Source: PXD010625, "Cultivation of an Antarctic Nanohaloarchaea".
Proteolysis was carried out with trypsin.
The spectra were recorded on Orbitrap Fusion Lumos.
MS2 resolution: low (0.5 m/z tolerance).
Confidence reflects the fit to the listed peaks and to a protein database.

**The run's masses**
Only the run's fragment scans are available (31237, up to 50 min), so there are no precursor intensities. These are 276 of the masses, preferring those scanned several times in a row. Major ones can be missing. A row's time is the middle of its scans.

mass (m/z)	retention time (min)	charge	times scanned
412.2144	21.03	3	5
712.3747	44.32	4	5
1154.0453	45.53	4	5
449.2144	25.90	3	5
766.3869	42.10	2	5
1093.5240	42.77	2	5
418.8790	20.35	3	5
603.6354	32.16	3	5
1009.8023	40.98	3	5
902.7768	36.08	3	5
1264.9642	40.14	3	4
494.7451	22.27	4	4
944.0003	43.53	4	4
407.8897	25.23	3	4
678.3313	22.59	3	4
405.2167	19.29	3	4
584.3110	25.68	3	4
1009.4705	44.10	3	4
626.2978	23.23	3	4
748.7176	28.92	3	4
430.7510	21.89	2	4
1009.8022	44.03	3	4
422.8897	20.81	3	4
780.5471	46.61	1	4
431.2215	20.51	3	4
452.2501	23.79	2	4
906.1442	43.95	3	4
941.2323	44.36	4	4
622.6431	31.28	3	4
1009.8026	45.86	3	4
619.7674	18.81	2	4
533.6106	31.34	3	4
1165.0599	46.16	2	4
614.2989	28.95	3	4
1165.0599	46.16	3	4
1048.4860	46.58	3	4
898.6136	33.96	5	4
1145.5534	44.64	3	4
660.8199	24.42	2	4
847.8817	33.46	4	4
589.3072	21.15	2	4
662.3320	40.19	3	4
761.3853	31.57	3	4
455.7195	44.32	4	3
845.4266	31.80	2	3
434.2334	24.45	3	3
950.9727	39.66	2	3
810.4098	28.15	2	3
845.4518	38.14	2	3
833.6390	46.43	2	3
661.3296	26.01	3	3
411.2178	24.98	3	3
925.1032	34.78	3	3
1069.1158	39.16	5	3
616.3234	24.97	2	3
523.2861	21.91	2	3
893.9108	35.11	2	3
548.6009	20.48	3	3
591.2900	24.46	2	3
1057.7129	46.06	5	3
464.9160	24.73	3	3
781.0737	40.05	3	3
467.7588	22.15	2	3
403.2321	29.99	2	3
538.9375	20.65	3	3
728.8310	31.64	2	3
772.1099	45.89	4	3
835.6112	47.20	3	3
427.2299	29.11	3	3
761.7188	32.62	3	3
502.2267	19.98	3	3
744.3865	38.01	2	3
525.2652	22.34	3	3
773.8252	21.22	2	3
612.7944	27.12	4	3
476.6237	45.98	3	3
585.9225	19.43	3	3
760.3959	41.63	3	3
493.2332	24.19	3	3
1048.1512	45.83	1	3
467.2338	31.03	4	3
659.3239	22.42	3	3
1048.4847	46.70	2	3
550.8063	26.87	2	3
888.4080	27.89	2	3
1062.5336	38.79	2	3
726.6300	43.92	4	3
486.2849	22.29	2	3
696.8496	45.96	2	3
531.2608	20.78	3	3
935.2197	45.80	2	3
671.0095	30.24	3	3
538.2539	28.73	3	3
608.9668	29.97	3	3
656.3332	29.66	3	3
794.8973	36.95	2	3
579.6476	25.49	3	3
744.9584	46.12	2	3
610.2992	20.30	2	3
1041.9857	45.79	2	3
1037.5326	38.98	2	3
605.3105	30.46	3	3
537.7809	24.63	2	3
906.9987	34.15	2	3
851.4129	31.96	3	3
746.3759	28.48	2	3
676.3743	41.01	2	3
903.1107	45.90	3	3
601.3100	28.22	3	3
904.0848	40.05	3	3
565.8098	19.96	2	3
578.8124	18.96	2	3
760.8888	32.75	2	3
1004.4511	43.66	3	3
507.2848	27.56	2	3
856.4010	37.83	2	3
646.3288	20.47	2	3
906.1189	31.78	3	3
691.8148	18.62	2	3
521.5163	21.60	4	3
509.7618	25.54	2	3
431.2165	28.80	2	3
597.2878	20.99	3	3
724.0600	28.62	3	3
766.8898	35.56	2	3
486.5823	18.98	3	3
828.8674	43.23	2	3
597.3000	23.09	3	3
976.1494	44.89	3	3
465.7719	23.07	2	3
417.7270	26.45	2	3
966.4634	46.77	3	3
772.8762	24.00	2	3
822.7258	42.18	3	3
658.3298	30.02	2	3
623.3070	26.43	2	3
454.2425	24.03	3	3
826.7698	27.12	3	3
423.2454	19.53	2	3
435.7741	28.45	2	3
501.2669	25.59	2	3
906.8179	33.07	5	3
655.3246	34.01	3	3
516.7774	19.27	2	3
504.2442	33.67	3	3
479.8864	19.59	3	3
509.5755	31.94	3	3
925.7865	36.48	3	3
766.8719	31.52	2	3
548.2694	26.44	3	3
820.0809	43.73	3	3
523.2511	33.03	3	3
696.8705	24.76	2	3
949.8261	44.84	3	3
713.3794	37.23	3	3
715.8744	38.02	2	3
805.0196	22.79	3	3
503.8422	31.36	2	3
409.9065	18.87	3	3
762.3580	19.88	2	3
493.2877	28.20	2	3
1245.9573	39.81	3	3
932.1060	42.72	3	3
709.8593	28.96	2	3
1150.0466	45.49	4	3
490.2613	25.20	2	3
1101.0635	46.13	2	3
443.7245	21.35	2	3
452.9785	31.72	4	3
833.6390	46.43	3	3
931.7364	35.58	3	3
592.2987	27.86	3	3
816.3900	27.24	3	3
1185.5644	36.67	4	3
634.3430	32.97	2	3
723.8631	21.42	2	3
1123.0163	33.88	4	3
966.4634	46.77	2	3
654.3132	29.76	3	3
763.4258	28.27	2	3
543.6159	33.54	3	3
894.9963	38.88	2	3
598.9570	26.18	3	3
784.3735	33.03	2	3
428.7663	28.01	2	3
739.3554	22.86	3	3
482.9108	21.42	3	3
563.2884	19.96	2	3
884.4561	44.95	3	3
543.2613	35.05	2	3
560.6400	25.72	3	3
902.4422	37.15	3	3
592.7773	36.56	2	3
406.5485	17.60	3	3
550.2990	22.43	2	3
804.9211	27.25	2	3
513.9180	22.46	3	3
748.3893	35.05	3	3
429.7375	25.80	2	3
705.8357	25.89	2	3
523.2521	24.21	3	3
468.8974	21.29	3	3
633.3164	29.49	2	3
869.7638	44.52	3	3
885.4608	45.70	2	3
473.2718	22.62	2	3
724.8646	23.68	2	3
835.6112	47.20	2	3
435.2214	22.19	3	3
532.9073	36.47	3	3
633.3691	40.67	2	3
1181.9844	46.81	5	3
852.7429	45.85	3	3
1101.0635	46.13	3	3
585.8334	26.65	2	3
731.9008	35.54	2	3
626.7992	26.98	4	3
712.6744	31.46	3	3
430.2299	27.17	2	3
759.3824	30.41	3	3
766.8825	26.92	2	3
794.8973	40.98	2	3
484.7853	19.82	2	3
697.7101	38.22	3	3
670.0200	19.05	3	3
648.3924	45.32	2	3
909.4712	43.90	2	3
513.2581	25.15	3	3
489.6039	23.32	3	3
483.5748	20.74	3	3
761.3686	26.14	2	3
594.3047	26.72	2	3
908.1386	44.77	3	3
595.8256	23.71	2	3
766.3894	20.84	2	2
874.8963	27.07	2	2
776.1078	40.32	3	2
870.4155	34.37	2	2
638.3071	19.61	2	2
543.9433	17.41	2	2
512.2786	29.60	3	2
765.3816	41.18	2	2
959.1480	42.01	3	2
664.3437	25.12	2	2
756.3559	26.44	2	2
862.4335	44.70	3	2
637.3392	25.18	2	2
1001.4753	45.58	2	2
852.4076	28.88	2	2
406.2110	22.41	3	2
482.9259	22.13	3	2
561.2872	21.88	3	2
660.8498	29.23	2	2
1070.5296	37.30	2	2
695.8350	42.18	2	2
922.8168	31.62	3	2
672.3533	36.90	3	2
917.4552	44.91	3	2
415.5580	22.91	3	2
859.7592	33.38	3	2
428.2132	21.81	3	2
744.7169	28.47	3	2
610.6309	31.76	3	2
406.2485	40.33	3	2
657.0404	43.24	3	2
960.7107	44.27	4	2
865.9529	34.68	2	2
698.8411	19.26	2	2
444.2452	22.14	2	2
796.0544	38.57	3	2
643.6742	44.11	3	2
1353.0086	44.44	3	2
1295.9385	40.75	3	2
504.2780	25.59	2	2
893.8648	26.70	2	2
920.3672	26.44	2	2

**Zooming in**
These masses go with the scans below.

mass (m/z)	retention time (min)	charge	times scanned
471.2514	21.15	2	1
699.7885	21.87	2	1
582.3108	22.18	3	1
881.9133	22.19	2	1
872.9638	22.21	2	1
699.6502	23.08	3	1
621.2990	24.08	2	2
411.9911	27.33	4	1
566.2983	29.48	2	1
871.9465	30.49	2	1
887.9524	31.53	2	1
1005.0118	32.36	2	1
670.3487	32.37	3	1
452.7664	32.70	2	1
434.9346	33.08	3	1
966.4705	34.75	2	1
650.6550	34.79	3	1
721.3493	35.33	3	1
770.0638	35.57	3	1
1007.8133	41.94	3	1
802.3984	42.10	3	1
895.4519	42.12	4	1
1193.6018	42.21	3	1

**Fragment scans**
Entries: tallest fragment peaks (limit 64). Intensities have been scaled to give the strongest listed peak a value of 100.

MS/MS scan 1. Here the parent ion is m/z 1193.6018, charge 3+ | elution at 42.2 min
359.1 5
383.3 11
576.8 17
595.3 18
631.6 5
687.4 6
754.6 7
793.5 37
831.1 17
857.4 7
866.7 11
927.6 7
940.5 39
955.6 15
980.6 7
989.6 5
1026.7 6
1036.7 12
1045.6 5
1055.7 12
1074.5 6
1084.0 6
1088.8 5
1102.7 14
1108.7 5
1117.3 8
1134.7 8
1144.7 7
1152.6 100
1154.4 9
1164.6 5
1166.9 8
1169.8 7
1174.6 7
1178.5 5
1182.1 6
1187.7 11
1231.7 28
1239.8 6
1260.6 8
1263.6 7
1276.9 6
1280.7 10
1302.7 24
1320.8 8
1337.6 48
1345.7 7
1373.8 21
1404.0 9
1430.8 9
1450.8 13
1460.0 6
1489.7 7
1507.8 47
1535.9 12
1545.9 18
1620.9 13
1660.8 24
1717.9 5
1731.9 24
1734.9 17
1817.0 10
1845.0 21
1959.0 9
Assignment: ISISGIREVFEAAGDDAINLGLGQPDFPTPDHAR - very high, 99%
Marked peaks: y(3) +HAR at 383.3 | y(5) +PD at 595.3 | y(7) +PT at 793.5 | y(8) +F at 940.5 | y(9) +D at 1055.7 | y(10) +P at 1152.6 | y(10)++ at 576.8 | y(11) +Q at 1280.7 | y(12) +G at 1337.6 | y(13) +L at 1450.8 | y(14) +G at 1507.8 | y(14)++ at 754.6 | y(15) +L at 1620.9 | y(16) +N at 1734.9 | y(23)++ at 1174.6 | b(9) at 955.6 | b(10) +F at 1102.7 | b(11) +E at 1231.7 | b(12) +A at 1302.7 | b(13) +A at 1373.8 | b(13)++ at 687.4 | b(14) +G at 1430.8 | b(15) +D at 1545.9 | b(16) +D at 1660.8 | b(16)++ at 831.1 | b(17) +A at 1731.9 | b(17)++ at 866.7 | b(18) +I at 1845.0 | b(19) +N at 1959.0 | b(20)++ +L at 1036.7 | y(11)-NH3 at 1263.6 | y(14)-H2O at 1489.7 | y(16)-NH3 at 1717.9 | b(17)-H2O++ at 857.4 | a(9) at 927.6 | a(18) at 1817.0 | prec-H2O+++ at 1187.7

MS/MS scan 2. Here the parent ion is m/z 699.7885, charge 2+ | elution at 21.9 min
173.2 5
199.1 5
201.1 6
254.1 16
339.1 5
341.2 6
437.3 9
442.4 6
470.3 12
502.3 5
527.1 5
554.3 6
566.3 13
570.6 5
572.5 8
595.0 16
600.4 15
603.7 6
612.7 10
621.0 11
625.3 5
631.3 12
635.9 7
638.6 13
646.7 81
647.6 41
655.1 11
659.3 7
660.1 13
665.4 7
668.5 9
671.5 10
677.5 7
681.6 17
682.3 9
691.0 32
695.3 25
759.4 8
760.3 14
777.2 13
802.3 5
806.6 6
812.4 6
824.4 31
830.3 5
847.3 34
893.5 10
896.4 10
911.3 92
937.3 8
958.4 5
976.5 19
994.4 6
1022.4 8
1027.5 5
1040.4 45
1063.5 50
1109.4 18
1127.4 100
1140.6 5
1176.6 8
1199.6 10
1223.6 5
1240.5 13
Assignment: ASLSESEEEM[Oxidation]RD - very high, 99%
Marked peaks: y(3) +M[Oxidation]RD at 437.3 | y(4) +E at 566.3 | y(5) +E at 695.3 | y(6) +E at 824.4 | y(7) +S at 911.3 | y(8) +E at 1040.4 | y(9) +S at 1127.4 | y(10) +L at 1240.5 | y(10)++ at 621.0 | b(10) at 1109.4 | y(8)-H2O at 1022.4 | y(10)-NH3 at 1223.6 | b(3)-H2O at 254.1 | b(4)-H2O at 341.2 | b(5)-H2O at 470.3 | prec-H2O++ at 691.0

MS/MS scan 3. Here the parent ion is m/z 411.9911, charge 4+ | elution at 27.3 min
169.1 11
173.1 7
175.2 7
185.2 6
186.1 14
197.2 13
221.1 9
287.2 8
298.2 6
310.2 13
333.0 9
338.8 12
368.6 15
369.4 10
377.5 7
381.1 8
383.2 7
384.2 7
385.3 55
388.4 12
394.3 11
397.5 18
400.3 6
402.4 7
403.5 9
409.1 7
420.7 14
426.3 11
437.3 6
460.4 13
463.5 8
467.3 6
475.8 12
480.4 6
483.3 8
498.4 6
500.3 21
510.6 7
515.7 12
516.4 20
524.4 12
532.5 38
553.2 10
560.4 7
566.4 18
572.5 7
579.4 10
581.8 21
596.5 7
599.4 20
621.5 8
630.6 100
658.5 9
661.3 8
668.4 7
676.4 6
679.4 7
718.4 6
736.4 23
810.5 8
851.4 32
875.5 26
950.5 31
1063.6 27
Assignment: VTGKPVIVDHVDPIR - very high, 99%
Marked peaks: y(1) +R at 175.2 | y(3) +PI at 385.3 | y(4) +D at 500.3 | y(5) +V at 599.4 | y(6) +H at 736.4 | y(7) +D at 851.4 | y(7)++ at 426.3 | y(8) +V at 950.5 | y(8)++ at 475.8 | y(9) +I at 1063.6 | y(9)++ at 532.5 | y(10)++ +V at 581.8 | y(10)+++ at 388.4 | y(11)++ +P at 630.6 | y(11)+++ at 420.7 | b(13)++ at 679.4 | y(6)-H2O at 718.4 | a(2) at 173.1

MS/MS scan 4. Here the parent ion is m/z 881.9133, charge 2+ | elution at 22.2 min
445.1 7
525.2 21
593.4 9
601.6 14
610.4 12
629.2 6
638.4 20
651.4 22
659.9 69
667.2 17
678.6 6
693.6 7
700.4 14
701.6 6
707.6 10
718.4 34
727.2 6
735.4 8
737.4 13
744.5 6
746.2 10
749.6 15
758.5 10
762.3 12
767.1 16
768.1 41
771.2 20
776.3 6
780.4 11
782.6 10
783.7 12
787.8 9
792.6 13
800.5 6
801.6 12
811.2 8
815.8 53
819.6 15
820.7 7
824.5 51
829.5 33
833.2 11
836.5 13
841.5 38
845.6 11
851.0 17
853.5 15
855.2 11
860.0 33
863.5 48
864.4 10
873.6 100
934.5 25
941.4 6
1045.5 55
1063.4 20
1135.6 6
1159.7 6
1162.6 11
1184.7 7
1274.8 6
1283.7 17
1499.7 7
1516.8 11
Assignment: VETDRVETDRVNTND - very high, 99%
Marked peaks: y(6) at 718.4 | y(8) +TD at 934.5 | y(9) +E at 1063.4 | y(10) +V at 1162.6 | y(11)++ +R at 659.9 | y(13)++ +TD at 768.1 | b(6) at 700.4 | b(7) +E at 829.5 | b(9) +TD at 1045.5 | b(13)++ at 758.5 | b(14)++ +N at 815.8 | y(13)-H2O at 1516.8 | b(10)-NH3 at 1184.7 | b(11)-NH3 at 1283.7 | b(6) isotope at 701.6

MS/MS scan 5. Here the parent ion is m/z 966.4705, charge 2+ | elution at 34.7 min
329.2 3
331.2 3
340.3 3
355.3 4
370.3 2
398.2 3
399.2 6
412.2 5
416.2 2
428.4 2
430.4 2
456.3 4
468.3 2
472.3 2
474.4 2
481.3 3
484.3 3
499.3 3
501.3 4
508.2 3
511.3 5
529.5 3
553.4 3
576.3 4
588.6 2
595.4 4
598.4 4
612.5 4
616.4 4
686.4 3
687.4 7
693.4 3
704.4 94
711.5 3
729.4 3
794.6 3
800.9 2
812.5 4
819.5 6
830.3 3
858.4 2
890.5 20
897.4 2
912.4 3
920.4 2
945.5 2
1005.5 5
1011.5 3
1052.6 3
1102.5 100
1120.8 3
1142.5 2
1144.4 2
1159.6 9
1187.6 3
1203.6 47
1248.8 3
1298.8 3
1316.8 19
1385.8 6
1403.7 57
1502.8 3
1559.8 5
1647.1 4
Assignment: GDLSGVSLTPDADPVGFER - very high, 99%
Marked peaks: y(4) at 508.2 | y(6) +PV at 704.4 | y(7) +D at 819.5 | y(8) +A at 890.5 | y(9) +D at 1005.5 | y(10) +P at 1102.5 | y(11) +T at 1203.6 | y(12) +L at 1316.8 | y(13) +S at 1403.7 | y(14) +V at 1502.8 | y(15) +G at 1559.8 | b(5) at 430.4 | b(7) +VS at 616.4 | b(8) +L at 729.4 | y(6)-H2O at 686.4 | y(6)-NH3 at 687.4 | y(12)-H2O at 1298.8 | y(13)-H2O at 1385.8 | b(4)-H2O at 355.3 | b(5)-H2O at 412.2 | b(6)-H2O at 511.3 | b(7)-H2O at 598.4 | b(8)-H2O at 711.5 | b(9)-H2O at 812.5 | a(6) at 501.3

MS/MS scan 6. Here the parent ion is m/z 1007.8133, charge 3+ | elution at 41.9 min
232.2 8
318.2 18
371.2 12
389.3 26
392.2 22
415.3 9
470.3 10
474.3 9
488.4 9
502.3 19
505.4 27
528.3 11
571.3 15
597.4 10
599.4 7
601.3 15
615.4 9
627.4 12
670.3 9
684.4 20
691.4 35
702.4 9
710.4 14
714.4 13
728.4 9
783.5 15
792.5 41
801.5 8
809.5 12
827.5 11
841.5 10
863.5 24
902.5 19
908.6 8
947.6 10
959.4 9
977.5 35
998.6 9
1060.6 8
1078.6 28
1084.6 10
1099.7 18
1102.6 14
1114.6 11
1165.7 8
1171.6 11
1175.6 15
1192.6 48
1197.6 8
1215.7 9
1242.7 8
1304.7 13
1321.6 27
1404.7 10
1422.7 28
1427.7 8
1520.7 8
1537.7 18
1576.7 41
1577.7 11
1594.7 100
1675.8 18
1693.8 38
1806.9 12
Assignment: MDAAIVTVGDELLVGDTENTNATWLC[Carbamidomethyl]GR - very high, 99%
Marked peaks: y(2) +GR at 232.2 | y(3) +C[Carbamidomethyl] at 392.2 | y(4) +L at 505.4 | y(5) +W at 691.4 | y(6) +T at 792.5 | y(7) +A at 863.5 | y(8) +N at 977.5 | y(9) +T at 1078.6 | y(10) +N at 1192.6 | y(11) +E at 1321.6 | y(12) +T at 1422.7 | y(13) +D at 1537.7 | y(14) +G at 1594.7 | y(15) +V at 1693.8 | y(16) +L at 1806.9 | b(3) +MDA at 318.2 | b(4) +A at 389.3 | b(5) +I at 502.3 | b(6) +V at 601.3 | b(7) +T at 702.4 | b(8) +V at 801.5 | b(11) +GDE at 1102.6 | b(12) +L at 1215.7 | b(14) +LV at 1427.7 | b(14)++ at 714.4 | b(23)++ at 1165.7 | y(4)-NH3 at 488.4 | y(8)-H2O at 959.4 | y(9)-H2O at 1060.6 | y(10)-NH3 at 1175.6 | y(11)-NH3 at 1304.7 | y(12)-H2O at 1404.7 | y(13)-NH3 at 1520.7 | y(14)-H2O at 1576.7 | b(4)-H2O at 371.2 | b(7)-H2O at 684.4 | b(8)-H2O at 783.5 | b(11)-H2O at 1084.6 | b(12)-H2O at 1197.6 | b(12)-H2O++ at 599.4 | a(5) at 474.3 | y(14)-H2O isotope at 1577.7

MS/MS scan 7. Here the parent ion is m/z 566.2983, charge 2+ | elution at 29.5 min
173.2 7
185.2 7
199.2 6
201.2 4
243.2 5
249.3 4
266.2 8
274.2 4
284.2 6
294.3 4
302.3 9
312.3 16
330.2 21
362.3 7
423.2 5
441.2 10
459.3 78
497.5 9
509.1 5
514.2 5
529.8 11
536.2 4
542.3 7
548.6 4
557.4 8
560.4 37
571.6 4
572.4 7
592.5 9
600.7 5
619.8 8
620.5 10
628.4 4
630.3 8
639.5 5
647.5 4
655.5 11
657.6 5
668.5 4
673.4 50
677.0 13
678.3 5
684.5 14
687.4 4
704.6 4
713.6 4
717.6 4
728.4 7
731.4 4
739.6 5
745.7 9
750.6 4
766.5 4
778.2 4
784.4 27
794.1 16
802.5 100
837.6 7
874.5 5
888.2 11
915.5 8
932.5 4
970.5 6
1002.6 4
Assignment: [Acetyl]-SSIELTPSQK - very high, 99%
Marked peaks: y(3) +SQK at 362.3 | y(4) +P at 459.3 | y(5) +T at 560.4 | y(6) +L at 673.4 | y(7) +E at 802.5 | y(8) +I at 915.5 | y(9) +S at 1002.6 | b(3) +[Acetyl]-SSI at 330.2 | b(5) +EL at 572.4 | y(5)-H2O at 542.3 | y(7)-H2O at 784.4 | b(2)-H2O at 199.2 | b(3)-H2O at 312.3 | b(4)-H2O at 441.2 | a(3) at 302.3 | y(6)-H2O or b(6)-H2O at 655.5 | prec-H2O++ at 557.4

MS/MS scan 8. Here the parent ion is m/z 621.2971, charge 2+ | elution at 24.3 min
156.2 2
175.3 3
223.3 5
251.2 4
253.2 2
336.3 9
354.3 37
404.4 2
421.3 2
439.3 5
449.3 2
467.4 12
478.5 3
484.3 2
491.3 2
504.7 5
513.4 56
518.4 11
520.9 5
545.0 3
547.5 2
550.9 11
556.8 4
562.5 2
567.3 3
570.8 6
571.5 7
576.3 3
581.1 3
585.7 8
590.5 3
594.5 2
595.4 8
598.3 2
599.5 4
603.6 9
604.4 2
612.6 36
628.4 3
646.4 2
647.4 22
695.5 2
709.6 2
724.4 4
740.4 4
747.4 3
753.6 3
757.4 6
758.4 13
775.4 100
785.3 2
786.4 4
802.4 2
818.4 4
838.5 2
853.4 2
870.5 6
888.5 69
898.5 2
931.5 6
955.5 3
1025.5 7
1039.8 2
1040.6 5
Assignment: TDHIQENTQR - very high, 99%
Marked peaks: y(1) +R at 175.3 | y(3) +TQ at 404.4 | y(4) +N at 518.4 | y(5) +E at 647.4 | y(6) +Q at 775.4 | y(7) +I at 888.5 | y(8) +H at 1025.5 | y(8)++ at 513.4 | b(3) +TDH at 354.3 | b(4) +I at 467.4 | b(5) +Q at 595.4 | b(6) +E at 724.4 | b(7) +N at 838.5 | y(6)-H2O at 757.4 | y(6)-NH3 at 758.4 | y(7)-H2O at 870.5 | b(3)-H2O at 336.3 | b(4)-H2O at 449.3 | a(4) at 439.3 | prec-H2O++ at 612.6

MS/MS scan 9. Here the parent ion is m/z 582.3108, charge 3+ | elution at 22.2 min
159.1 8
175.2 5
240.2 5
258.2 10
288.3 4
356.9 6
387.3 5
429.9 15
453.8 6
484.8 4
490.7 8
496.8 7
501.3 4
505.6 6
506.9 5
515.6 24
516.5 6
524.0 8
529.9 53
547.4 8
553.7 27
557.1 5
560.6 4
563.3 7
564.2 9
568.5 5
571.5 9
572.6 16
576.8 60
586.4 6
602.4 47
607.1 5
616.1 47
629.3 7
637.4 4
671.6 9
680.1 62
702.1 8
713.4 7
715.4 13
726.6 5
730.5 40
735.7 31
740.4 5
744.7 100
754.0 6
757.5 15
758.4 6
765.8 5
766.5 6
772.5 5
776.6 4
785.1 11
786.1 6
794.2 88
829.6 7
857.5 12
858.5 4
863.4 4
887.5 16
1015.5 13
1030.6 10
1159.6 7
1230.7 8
Assignment: SAVEKAEGDKQSNIIR - very high, 99%
Marked peaks: y(1) +R at 175.2 | y(2) +I at 288.3 | y(5) +SNI at 602.4 | y(6) +Q at 730.5 | y(7)++ +K at 429.9 | y(9) +GD at 1030.6 | y(10) +E at 1159.6 | y(12)++ +KA at 680.1 | y(13)++ +E at 744.7 | y(14)++ +V at 794.2 | y(14)+++ at 529.9 | y(15)++ +A at 829.6 | y(15)+++ at 553.7 | b(2) +SA at 159.1 | b(4) +VE at 387.3 | b(6) +KA at 586.4 | b(7) +E at 715.4 | b(8) +G at 772.5 | b(9) +D at 887.5 | b(10) +K at 1015.5 | b(11)++ +Q at 572.6 | y(6)-NH3 at 713.4 | y(9)-H2O++ at 506.9 | y(10)-H2O++ at 571.5 | y(14)-H2O++ at 785.1 | b(3)-H2O at 240.2 | b(11)-H2O++ at 563.3 | y(11)++ or b(12)++ at 616.1 | y(11) or b(12) at 1230.7

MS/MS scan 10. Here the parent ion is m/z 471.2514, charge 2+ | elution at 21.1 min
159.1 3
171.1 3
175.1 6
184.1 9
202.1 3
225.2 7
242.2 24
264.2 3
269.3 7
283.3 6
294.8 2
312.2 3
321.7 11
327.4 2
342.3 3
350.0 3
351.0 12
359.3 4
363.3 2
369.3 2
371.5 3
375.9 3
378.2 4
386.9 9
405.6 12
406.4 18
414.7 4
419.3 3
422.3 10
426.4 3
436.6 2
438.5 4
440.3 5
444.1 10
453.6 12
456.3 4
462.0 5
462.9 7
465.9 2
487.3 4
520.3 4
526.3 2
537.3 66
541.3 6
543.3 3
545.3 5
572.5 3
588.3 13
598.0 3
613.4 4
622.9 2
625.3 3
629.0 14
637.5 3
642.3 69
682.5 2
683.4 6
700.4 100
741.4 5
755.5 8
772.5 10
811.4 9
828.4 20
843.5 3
Assignment: IQYPQHR - very high, 99%
Marked peaks: y(1) +R at 175.1 | y(2) +H at 312.2 | y(3) +Q at 440.3 | y(4) +P at 537.3 | y(5) +Y at 700.4 | y(5)++ at 351.0 | y(6) +Q at 828.4 | b(2) +IQ at 242.2 | y(3)-H2O at 422.3 | y(4)-NH3 at 520.3 | y(5)-NH3 at 683.4 | y(6)-NH3 at 811.4 | b(2)-NH3 at 225.2 | b(5)-NH3 at 613.4

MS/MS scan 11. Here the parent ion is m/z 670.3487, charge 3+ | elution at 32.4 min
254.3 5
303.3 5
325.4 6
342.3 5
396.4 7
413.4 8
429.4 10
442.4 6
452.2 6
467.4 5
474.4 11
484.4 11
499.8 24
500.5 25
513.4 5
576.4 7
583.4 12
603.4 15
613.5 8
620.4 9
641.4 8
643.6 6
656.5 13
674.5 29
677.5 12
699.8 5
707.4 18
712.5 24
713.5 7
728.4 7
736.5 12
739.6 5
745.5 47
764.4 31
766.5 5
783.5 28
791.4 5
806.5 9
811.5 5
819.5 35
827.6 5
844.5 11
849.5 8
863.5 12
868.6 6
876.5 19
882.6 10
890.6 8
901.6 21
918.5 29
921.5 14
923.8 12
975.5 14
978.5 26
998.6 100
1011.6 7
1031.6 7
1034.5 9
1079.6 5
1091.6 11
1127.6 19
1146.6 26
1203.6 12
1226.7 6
Assignment: AAQAAAVEAVEPGVAAEAIDR - very high, 99%
Marked peaks: y(4) at 474.4 | y(5) +E at 603.4 | y(6) +A at 674.5 | y(7) +A at 745.5 | y(8) +V at 844.5 | y(9) +G at 901.6 | y(10) +P at 998.6 | y(10)++ at 499.8 | y(11) +E at 1127.6 | y(12) +V at 1226.7 | b(4) at 342.3 | b(5) +A at 413.4 | b(6) +A at 484.4 | b(7) +V at 583.4 | b(8) +E at 712.5 | b(9) +A at 783.5 | b(10) +V at 882.6 | b(11) +E at 1011.6 | y(6)-H2O at 656.5 | y(7)-NH3 at 728.4 | b(6)-NH3 at 467.4 | b(9)-NH3 at 766.5 | b(12)-NH3 at 1091.6 | b(8) isotope at 713.5

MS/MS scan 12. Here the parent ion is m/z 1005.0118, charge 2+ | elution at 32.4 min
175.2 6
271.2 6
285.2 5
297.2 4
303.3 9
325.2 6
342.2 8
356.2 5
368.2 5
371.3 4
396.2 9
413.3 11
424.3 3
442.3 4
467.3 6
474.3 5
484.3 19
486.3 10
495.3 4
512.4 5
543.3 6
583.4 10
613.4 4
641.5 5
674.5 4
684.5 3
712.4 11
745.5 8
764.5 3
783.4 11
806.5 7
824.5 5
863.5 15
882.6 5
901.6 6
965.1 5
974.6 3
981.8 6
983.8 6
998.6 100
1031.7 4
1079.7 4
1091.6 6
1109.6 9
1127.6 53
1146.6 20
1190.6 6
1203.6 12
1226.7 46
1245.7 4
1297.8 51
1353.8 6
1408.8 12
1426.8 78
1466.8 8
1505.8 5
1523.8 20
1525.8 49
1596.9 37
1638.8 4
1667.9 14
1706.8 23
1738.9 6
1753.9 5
The same neutral mass as scan 11, at another charge and at about the same time. Recurring here: that scan's b(10), y(4), y(6), y(7), y(9), y(10), y(11) and y(12).
Assignment: AAQAAAVEAVEPGVAAEAIDR - high, 90%
Marked peaks: y(1) +R at 175.2 | y(4) +AID at 474.3 | y(6) +AE at 674.5 | y(7) +A at 745.5 | y(9) +GV at 901.6 | y(10) +P at 998.6 | y(11) +E at 1127.6 | y(12) +V at 1226.7 | y(13) +A at 1297.8 | y(14) +E at 1426.8 | y(15) +V at 1525.8 | y(16) +A at 1596.9 | y(17) +A at 1667.9 | y(18) +A at 1738.9 | b(3) +AAQ at 271.2 | b(4) +A at 342.2 | b(5) +A at 413.3 | b(6) +A at 484.3 | b(7) +V at 583.4 | b(8) +E at 712.4 | b(9) +A at 783.4 | b(10) +V at 882.6 | y(11)-H2O at 1109.6 | y(14)-H2O at 1408.8 | b(4)-NH3 at 325.2 | b(5)-NH3 at 396.2 | b(6)-NH3 at 467.3 | b(12)-NH3 at 1091.6 | a(8) at 684.5

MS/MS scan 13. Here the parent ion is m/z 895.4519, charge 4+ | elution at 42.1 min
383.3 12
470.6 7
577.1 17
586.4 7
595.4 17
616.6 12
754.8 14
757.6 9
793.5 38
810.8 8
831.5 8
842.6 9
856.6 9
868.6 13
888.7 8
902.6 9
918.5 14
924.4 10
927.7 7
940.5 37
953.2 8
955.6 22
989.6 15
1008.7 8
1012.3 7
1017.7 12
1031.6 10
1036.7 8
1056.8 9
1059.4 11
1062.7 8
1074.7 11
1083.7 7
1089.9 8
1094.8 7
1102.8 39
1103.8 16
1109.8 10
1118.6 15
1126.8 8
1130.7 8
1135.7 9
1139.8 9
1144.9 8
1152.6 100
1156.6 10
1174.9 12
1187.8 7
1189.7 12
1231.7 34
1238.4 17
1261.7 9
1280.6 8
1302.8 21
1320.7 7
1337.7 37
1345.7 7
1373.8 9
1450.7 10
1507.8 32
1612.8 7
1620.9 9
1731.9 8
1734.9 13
The same neutral mass as scan 1, at another charge and at about the same time. Recurring here: scan 1's y(10)++, y(11), y(12), y(13), y(14), y(15), y(16) and y(23)++.
Assignment: ISISGIREVFEAAGDDAINLGLGQPDFPTPDHAR - very high, 99%
Marked peaks: y(3) +HAR at 383.3 | y(5) +PD at 595.4 | y(7) +PT at 793.5 | y(8) +F at 940.5 | y(10) +PD at 1152.6 | y(10)++ at 577.1 | y(11) +Q at 1280.6 | y(12) +G at 1337.7 | y(13) +L at 1450.7 | y(14) +G at 1507.8 | y(15) +L at 1620.9 | y(16) +N at 1734.9 | y(17)++ +I at 924.4 | y(19)++ +DA at 1017.7 | y(23)++ at 1174.9 | b(8) at 856.6 | b(9) +V at 955.6 | b(10) +F at 1102.8 | b(11) +E at 1231.7 | b(11)++ at 616.6 | b(12) +A at 1302.8 | b(13) +A at 1373.8 | b(17) at 1731.9 | b(20)++ +INL at 1036.7 | y(12)-NH3 at 1320.7 | y(19)-H2O++ at 1008.7 | y(21)-H2O++ at 1094.8 | a(9) at 927.7 | a(13) at 1345.7

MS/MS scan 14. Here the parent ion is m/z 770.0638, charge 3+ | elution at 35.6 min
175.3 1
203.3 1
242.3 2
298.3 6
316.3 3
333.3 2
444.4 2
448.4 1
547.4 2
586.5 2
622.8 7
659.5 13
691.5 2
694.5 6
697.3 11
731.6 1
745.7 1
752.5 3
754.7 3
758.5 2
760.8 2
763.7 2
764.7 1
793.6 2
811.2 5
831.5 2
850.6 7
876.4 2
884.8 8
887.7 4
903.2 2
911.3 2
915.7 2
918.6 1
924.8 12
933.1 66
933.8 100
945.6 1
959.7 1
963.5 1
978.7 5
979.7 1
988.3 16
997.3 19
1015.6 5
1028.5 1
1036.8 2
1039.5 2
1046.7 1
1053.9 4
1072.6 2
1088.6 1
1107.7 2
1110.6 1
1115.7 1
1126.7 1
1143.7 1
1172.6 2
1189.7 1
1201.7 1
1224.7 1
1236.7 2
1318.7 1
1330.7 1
Assignment: DSLQPFLDREEKGVFVLC[Carbamidomethyl]R - very high, 99%
Marked peaks: y(5) at 694.5 | y(6) +V at 793.6 | y(7) +G at 850.6 | y(8) +K at 978.7 | y(11)++ +REE at 697.3 | y(12)++ +D at 754.7 | y(13)++ +L at 811.2 | y(14)++ +F at 884.8 | y(15)++ +P at 933.1 | y(15)+++ at 622.8 | y(16)++ +Q at 997.3 | y(17)++ +L at 1053.9 | b(3) +DSL at 316.3 | b(10) at 1201.7 | b(13)++ +EKG at 758.5 | y(15)-NH3++ at 924.8 | b(3)-H2O at 298.3 | y(8) isotope at 979.7

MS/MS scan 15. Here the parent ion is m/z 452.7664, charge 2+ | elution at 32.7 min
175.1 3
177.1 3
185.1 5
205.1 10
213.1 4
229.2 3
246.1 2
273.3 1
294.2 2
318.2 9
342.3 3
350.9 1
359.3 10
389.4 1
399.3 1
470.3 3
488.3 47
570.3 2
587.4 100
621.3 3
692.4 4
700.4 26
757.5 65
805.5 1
Assignment: FGIVEIAR - very high, 99%
Marked peaks: y(1) +R at 175.1 | y(2) +A at 246.1 | y(3) +I at 359.3 | y(4) +E at 488.3 | y(5) +V at 587.4 | y(6) +I at 700.4 | y(7) +G at 757.5 | b(2) +FG at 205.1 | b(3) +I at 318.2 | y(2)-NH3 at 229.2 | y(4)-H2O at 470.3 | y(5)-NH3 at 570.3 | b(4)-H2O at 399.3 | a(2) at 177.1

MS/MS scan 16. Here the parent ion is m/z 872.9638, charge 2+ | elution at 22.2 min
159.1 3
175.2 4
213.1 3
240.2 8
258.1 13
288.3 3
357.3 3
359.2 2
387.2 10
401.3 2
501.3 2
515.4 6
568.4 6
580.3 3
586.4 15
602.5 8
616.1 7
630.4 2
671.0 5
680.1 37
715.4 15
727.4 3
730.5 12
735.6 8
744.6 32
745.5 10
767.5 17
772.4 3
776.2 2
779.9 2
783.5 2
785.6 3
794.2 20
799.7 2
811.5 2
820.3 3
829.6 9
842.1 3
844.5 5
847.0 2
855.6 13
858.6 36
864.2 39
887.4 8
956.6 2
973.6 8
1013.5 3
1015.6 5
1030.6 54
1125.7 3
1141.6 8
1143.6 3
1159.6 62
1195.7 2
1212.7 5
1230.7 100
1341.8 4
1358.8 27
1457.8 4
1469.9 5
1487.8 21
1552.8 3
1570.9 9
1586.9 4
The same neutral mass as scan 9, in a different charge state and at about the same time. Shared peaks include scan 9's y(5), y(6), y(9), y(10), y(12)++, y(13)++, y(14)++ and y(15)++.
Assignment: SAVEKAEGDKQSNIIR - very high, 99%
Marked peaks: y(1) +R at 175.2 | y(2) +I at 288.3 | y(3) +I at 401.3 | y(5) +SN at 602.5 | y(6) +Q at 730.5 | y(7) +K at 858.6 | y(8) +D at 973.6 | y(9) +G at 1030.6 | y(10) +E at 1159.6 | y(10)++ at 580.3 | y(11) +A at 1230.7 | y(12) +K at 1358.8 | y(12)++ at 680.1 | y(13) +E at 1487.8 | y(13)++ at 744.6 | y(14) +V at 1586.9 | y(14)++ at 794.2 | y(15)++ +A at 829.6 | b(2) +SA at 159.1 | b(3) +V at 258.1 | b(4) +E at 387.2 | b(6) +KA at 586.4 | b(7) +E at 715.4 | b(8) +G at 772.4 | b(9) +D at 887.4 | b(10) +K at 1015.6 | b(11) +Q at 1143.6 | b(14) +SNI at 1457.8 | b(15) +I at 1570.9 | y(8)-NH3 at 956.6 | y(9)-NH3 at 1013.5 | y(10)-H2O at 1141.6 | y(12)-NH3 at 1341.8 | y(12)-H2O++ at 671.0 | y(13)-H2O at 1469.9 | y(13)-H2O++ at 735.6 | b(3)-H2O at 240.2 | b(6)-H2O at 568.4 | b(11)-H2O at 1125.7 | b(15)-H2O at 1552.8 | a(4) at 359.2 | prec-H2O++ at 864.2

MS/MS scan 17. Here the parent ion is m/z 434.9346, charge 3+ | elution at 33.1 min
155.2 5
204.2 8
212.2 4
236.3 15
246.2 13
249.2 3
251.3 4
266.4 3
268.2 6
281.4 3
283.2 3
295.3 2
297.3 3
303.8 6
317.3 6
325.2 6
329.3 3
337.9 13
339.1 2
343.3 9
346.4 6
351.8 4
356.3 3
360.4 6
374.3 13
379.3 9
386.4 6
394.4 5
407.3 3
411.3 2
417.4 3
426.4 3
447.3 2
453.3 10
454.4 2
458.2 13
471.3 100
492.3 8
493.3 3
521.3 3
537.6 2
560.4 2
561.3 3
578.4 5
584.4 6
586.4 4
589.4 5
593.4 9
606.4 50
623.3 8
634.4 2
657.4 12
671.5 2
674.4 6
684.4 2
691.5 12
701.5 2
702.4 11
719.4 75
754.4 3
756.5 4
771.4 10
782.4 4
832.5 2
Assignment: LHQLNLLPGIGK - very high, 99%
Marked peaks: y(2) +GK at 204.2 | y(3) +I at 317.3 | y(4) +G at 374.3 | y(5) +P at 471.3 | y(5)++ at 236.3 | y(6) +L at 584.4 | b(2) +LH at 251.3 | b(3) +Q at 379.3 | b(4) +L at 492.3 | b(5) +N at 606.4 | b(6) +L at 719.4 | b(6)++ at 360.4 | b(7) +L at 832.5 | y(4)-H2O at 356.3 | y(5)-H2O at 453.3 | b(5)-NH3 at 589.4 | b(6)-H2O at 701.5 | b(6)-NH3 at 702.4 | a(6) at 691.5 | y(5)-H2O isotope at 454.4 | b(4) isotope at 493.3

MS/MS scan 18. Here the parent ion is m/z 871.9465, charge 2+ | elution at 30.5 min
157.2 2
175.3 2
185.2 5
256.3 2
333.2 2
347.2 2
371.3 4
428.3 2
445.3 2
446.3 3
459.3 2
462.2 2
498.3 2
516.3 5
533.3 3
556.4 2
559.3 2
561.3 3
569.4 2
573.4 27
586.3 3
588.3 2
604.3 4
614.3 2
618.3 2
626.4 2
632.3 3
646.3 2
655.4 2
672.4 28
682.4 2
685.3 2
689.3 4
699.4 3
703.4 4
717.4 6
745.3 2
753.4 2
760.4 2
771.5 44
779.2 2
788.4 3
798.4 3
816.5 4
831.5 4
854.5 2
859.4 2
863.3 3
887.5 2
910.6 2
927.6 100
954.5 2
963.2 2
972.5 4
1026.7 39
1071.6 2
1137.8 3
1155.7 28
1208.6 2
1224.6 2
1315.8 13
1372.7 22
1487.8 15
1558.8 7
Assignment: LAADGC[Carbamidomethyl]EVGVVVGGGGVAR - very high, 99%
Marked peaks: y(1) +R at 175.3 | y(5) at 459.3 | y(6) +G at 516.3 | y(7) +G at 573.4 | y(8) +V at 672.4 | y(9) +V at 771.5 | y(11) +GV at 927.6 | y(12) +V at 1026.7 | y(13) +E at 1155.7 | y(14) +C[Carbamidomethyl] at 1315.8 | y(15) +G at 1372.7 | y(16) +D at 1487.8 | y(17) +A at 1558.8 | b(2) +LA at 185.2 | b(3) +A at 256.3 | b(4) +D at 371.3 | b(5) +G at 428.3 | b(6) +C[Carbamidomethyl] at 588.3 | b(7) +E at 717.4 | b(8) +V at 816.5 | b(10) +GV at 972.5 | b(11) +V at 1071.6 | y(6)-H2O at 498.3 | y(7)-NH3 at 556.4 | y(8)-NH3 at 655.4 | y(11)-NH3 at 910.6 | y(13)-H2O at 1137.8 | b(7)-H2O at 699.4 | b(8)-H2O at 798.4 | b(10)-H2O at 954.5 | a(7) at 689.3 | a(8) at 788.4

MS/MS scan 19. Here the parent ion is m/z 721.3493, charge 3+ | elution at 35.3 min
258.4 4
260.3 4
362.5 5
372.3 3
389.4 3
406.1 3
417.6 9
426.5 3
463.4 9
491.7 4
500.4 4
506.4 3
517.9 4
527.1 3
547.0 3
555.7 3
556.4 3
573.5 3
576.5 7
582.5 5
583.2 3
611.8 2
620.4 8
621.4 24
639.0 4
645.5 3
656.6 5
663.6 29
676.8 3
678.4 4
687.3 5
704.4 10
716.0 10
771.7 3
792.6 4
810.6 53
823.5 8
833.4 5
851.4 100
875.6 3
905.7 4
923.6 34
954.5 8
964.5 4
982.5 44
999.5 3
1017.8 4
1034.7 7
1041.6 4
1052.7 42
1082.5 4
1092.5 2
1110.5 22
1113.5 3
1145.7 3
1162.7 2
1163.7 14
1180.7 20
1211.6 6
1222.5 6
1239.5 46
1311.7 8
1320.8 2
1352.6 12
Assignment: RGEYDTEMQELFSLTSKK - very high, 99%
Marked peaks: y(4) at 463.4 | y(5) +L at 576.5 | y(6) +S at 663.6 | y(7) +F at 810.6 | y(8) +L at 923.6 | y(9) +E at 1052.7 | y(9)++ at 527.1 | y(10) +Q at 1180.7 | y(11) +M at 1311.7 | y(11)++ at 656.6 | y(13)++ +TE at 771.7 | b(4) at 506.4 | b(5) +D at 621.4 | b(7) +TE at 851.4 | b(7)++ at 426.5 | b(8) +M at 982.5 | b(9) +Q at 1110.5 | b(9)++ at 555.7 | b(10) +E at 1239.5 | b(10)++ at 620.4 | b(11) +L at 1352.6 | b(11)++ at 676.8 | y(2)-NH3 at 258.4 | y(6)-H2O at 645.5 | y(7)-H2O at 792.6 | y(8)-H2O at 905.7 | y(9)-H2O at 1034.7 | y(9)-H2O++ at 517.9 | y(10)-H2O at 1162.7 | y(10)-NH3 at 1163.7 | b(6)-H2O at 704.4 | b(7)-H2O at 833.4 | b(8)-H2O at 964.5 | b(9)-H2O at 1092.5 | b(10)-NH3 at 1222.5 | a(7) at 823.5 | a(8) at 954.5

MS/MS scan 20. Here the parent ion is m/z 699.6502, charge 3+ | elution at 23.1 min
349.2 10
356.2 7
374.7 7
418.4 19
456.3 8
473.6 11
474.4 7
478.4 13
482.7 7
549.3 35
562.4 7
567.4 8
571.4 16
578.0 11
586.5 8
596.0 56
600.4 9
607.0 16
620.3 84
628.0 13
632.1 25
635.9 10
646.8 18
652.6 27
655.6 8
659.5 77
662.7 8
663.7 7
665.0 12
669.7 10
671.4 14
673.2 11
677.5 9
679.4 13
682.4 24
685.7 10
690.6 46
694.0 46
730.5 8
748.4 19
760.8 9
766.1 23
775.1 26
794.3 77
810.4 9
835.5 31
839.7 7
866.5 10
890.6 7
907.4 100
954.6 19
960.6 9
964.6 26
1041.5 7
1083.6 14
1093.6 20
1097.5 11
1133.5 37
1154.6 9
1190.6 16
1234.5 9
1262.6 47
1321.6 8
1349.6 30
Assignment: YDRDEDLPEESKAAESSR - very high, 99%
Marked peaks: y(3) +SSR at 349.2 | y(4) +E at 478.4 | y(5) +A at 549.3 | y(6) +A at 620.3 | y(7) +K at 748.4 | y(7)++ at 374.7 | y(8) +S at 835.5 | y(9) +E at 964.6 | y(9)++ at 482.7 | y(10) +E at 1093.6 | y(11) +P at 1190.6 | y(11)++ at 596.0 | y(12)++ +L at 652.6 | b(5) at 679.4 | b(6) +D at 794.3 | b(7) +L at 907.4 | b(9) +PE at 1133.5 | b(9)++ at 567.4 | b(10) +E at 1262.6 | b(10)++ at 632.1 | b(11) +S at 1349.6 | b(13)++ +KA at 775.1 | b(14)++ +A at 810.4 | a(11) at 1321.6 | prec-H2O+++ at 694.0

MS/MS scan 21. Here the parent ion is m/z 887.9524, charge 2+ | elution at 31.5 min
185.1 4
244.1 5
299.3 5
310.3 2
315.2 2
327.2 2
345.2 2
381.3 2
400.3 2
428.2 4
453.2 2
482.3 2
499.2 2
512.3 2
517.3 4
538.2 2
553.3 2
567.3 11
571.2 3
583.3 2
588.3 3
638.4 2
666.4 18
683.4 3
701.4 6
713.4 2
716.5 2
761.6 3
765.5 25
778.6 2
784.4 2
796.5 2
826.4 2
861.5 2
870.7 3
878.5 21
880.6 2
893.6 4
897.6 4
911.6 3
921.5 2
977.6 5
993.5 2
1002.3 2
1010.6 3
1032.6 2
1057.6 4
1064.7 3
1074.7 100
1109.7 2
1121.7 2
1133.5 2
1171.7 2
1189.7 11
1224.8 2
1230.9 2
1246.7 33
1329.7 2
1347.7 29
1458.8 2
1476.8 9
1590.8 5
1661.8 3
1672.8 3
Assignment: IANETGDPVIVVNRDY - very high, 99%
Marked peaks: y(3) +RDY at 453.2 | y(4) +N at 567.3 | y(5) +V at 666.4 | y(6) +V at 765.5 | y(7) +I at 878.5 | y(8) +V at 977.6 | y(9) +P at 1074.7 | y(10) +D at 1189.7 | y(11) +G at 1246.7 | y(12) +T at 1347.7 | y(13) +E at 1476.8 | y(14) +N at 1590.8 | y(15) +A at 1661.8 | b(2) +IA at 185.1 | b(3) +N at 299.3 | b(4) +E at 428.2 | b(7) +TGD at 701.4 | b(9) +PV at 897.6 | b(10) +I at 1010.6 | b(11) +V at 1109.7 | y(7)-NH3 at 861.5 | y(9)-NH3 at 1057.6 | y(10)-H2O at 1171.7 | y(12)-H2O at 1329.7 | y(13)-H2O at 1458.8 | b(5)-NH3 at 512.3 | b(7)-H2O at 683.4 | b(9)-NH3 at 880.6 | b(10)-NH3 at 993.5 | a(4) at 400.3

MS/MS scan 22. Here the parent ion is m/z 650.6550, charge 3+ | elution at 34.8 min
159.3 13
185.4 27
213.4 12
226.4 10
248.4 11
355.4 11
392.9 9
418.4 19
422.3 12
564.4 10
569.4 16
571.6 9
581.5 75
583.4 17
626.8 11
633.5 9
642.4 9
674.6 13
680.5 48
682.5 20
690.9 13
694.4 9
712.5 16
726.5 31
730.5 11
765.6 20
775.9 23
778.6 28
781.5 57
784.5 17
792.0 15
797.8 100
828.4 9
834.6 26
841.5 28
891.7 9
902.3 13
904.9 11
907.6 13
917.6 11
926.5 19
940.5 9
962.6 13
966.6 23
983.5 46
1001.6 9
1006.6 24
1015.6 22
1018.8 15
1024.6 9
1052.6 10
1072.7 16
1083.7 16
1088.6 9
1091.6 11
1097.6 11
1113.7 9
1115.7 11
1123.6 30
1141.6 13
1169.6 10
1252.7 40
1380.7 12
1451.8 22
Assignment: AAAHAFLDEGWTVYATAR - very high, 99%
Marked peaks: y(4) at 418.4 | y(5) +Y at 581.5 | y(6) +V at 680.5 | y(7) +T at 781.5 | y(9) +GW at 1024.6 | y(16)++ at 904.9 | b(5) at 422.3 | b(6) +F at 569.4 | b(7) +L at 682.5 | b(9) +DE at 926.5 | b(10) +G at 983.5 | b(11) +W at 1169.6 | y(5)-NH3 at 564.4 | b(12)-H2O at 1252.7 | imm(W) at 159.3

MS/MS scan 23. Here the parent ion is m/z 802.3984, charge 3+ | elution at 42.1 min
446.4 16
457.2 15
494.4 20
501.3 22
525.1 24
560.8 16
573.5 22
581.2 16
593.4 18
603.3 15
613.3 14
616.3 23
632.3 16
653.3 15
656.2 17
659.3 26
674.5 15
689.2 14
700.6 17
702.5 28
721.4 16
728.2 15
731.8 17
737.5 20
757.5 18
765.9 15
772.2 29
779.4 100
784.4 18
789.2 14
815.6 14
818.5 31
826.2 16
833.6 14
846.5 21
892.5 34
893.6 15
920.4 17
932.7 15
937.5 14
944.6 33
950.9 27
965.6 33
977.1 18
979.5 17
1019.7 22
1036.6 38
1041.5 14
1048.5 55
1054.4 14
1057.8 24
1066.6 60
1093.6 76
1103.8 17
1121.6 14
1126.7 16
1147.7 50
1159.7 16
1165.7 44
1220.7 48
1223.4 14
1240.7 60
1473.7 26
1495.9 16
Assignment: TFVFAHDFTVFGGSLGEVFAEK - very high, 99%
Marked peaks: y(4) at 494.4 | y(5) +V at 593.4 | y(7) +GE at 779.4 | y(8) +L at 892.5 | y(9) +S at 979.5 | y(10) +G at 1036.6 | y(11) +G at 1093.6 | y(12) +F at 1240.7 | y(17)++ at 920.4 | b(7) at 818.5 | b(8) +F at 965.6 | b(9) +T at 1066.6 | b(10) +V at 1165.7 | b(14)++ at 757.5 | b(9)-H2O at 1048.5 | b(10)-H2O at 1147.7 | b(16)-H2O++ at 833.6 | y(8) isotope at 893.6

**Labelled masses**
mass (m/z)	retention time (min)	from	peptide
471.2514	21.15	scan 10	IQYPQHR
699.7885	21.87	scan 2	ASLSESEEEM[Oxidation]RD
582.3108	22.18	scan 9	SAVEKAEGDKQSNIIR
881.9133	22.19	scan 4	VETDRVETDRVNTND
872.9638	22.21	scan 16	SAVEKAEGDKQSNIIR
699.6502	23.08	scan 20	YDRDEDLPEESKAAESSR
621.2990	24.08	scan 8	TDHIQENTQR
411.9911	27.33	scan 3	VTGKPVIVDHVDPIR
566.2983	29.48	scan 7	[Acetyl]-SSIELTPSQK
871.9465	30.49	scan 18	LAADGC[Carbamidomethyl]EVGVVVGGGGVAR
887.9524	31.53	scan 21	IANETGDPVIVVNRDY
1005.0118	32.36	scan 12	AAQAAAVEAVEPGVAAEAIDR
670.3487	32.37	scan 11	AAQAAAVEAVEPGVAAEAIDR
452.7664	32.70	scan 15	FGIVEIAR
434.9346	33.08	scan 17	LHQLNLLPGIGK
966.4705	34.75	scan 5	GDLSGVSLTPDADPVGFER
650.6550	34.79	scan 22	AAAHAFLDEGWTVYATAR
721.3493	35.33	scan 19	RGEYDTEMQELFSLTSKK
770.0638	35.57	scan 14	DSLQPFLDREEKGVFVLC[Carbamidomethyl]R
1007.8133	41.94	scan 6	MDAAIVTVGDELLVGDTENTNATWLC[Carbamidomethyl]GR
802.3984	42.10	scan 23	TFVFAHDFTVFGGSLGEVFAEK
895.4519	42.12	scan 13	ISISGIREVFEAAGDDAINLGLGQPDFPTPDHAR
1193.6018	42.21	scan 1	ISISGIREVFEAAGDDAINLGLGQPDFPTPDHAR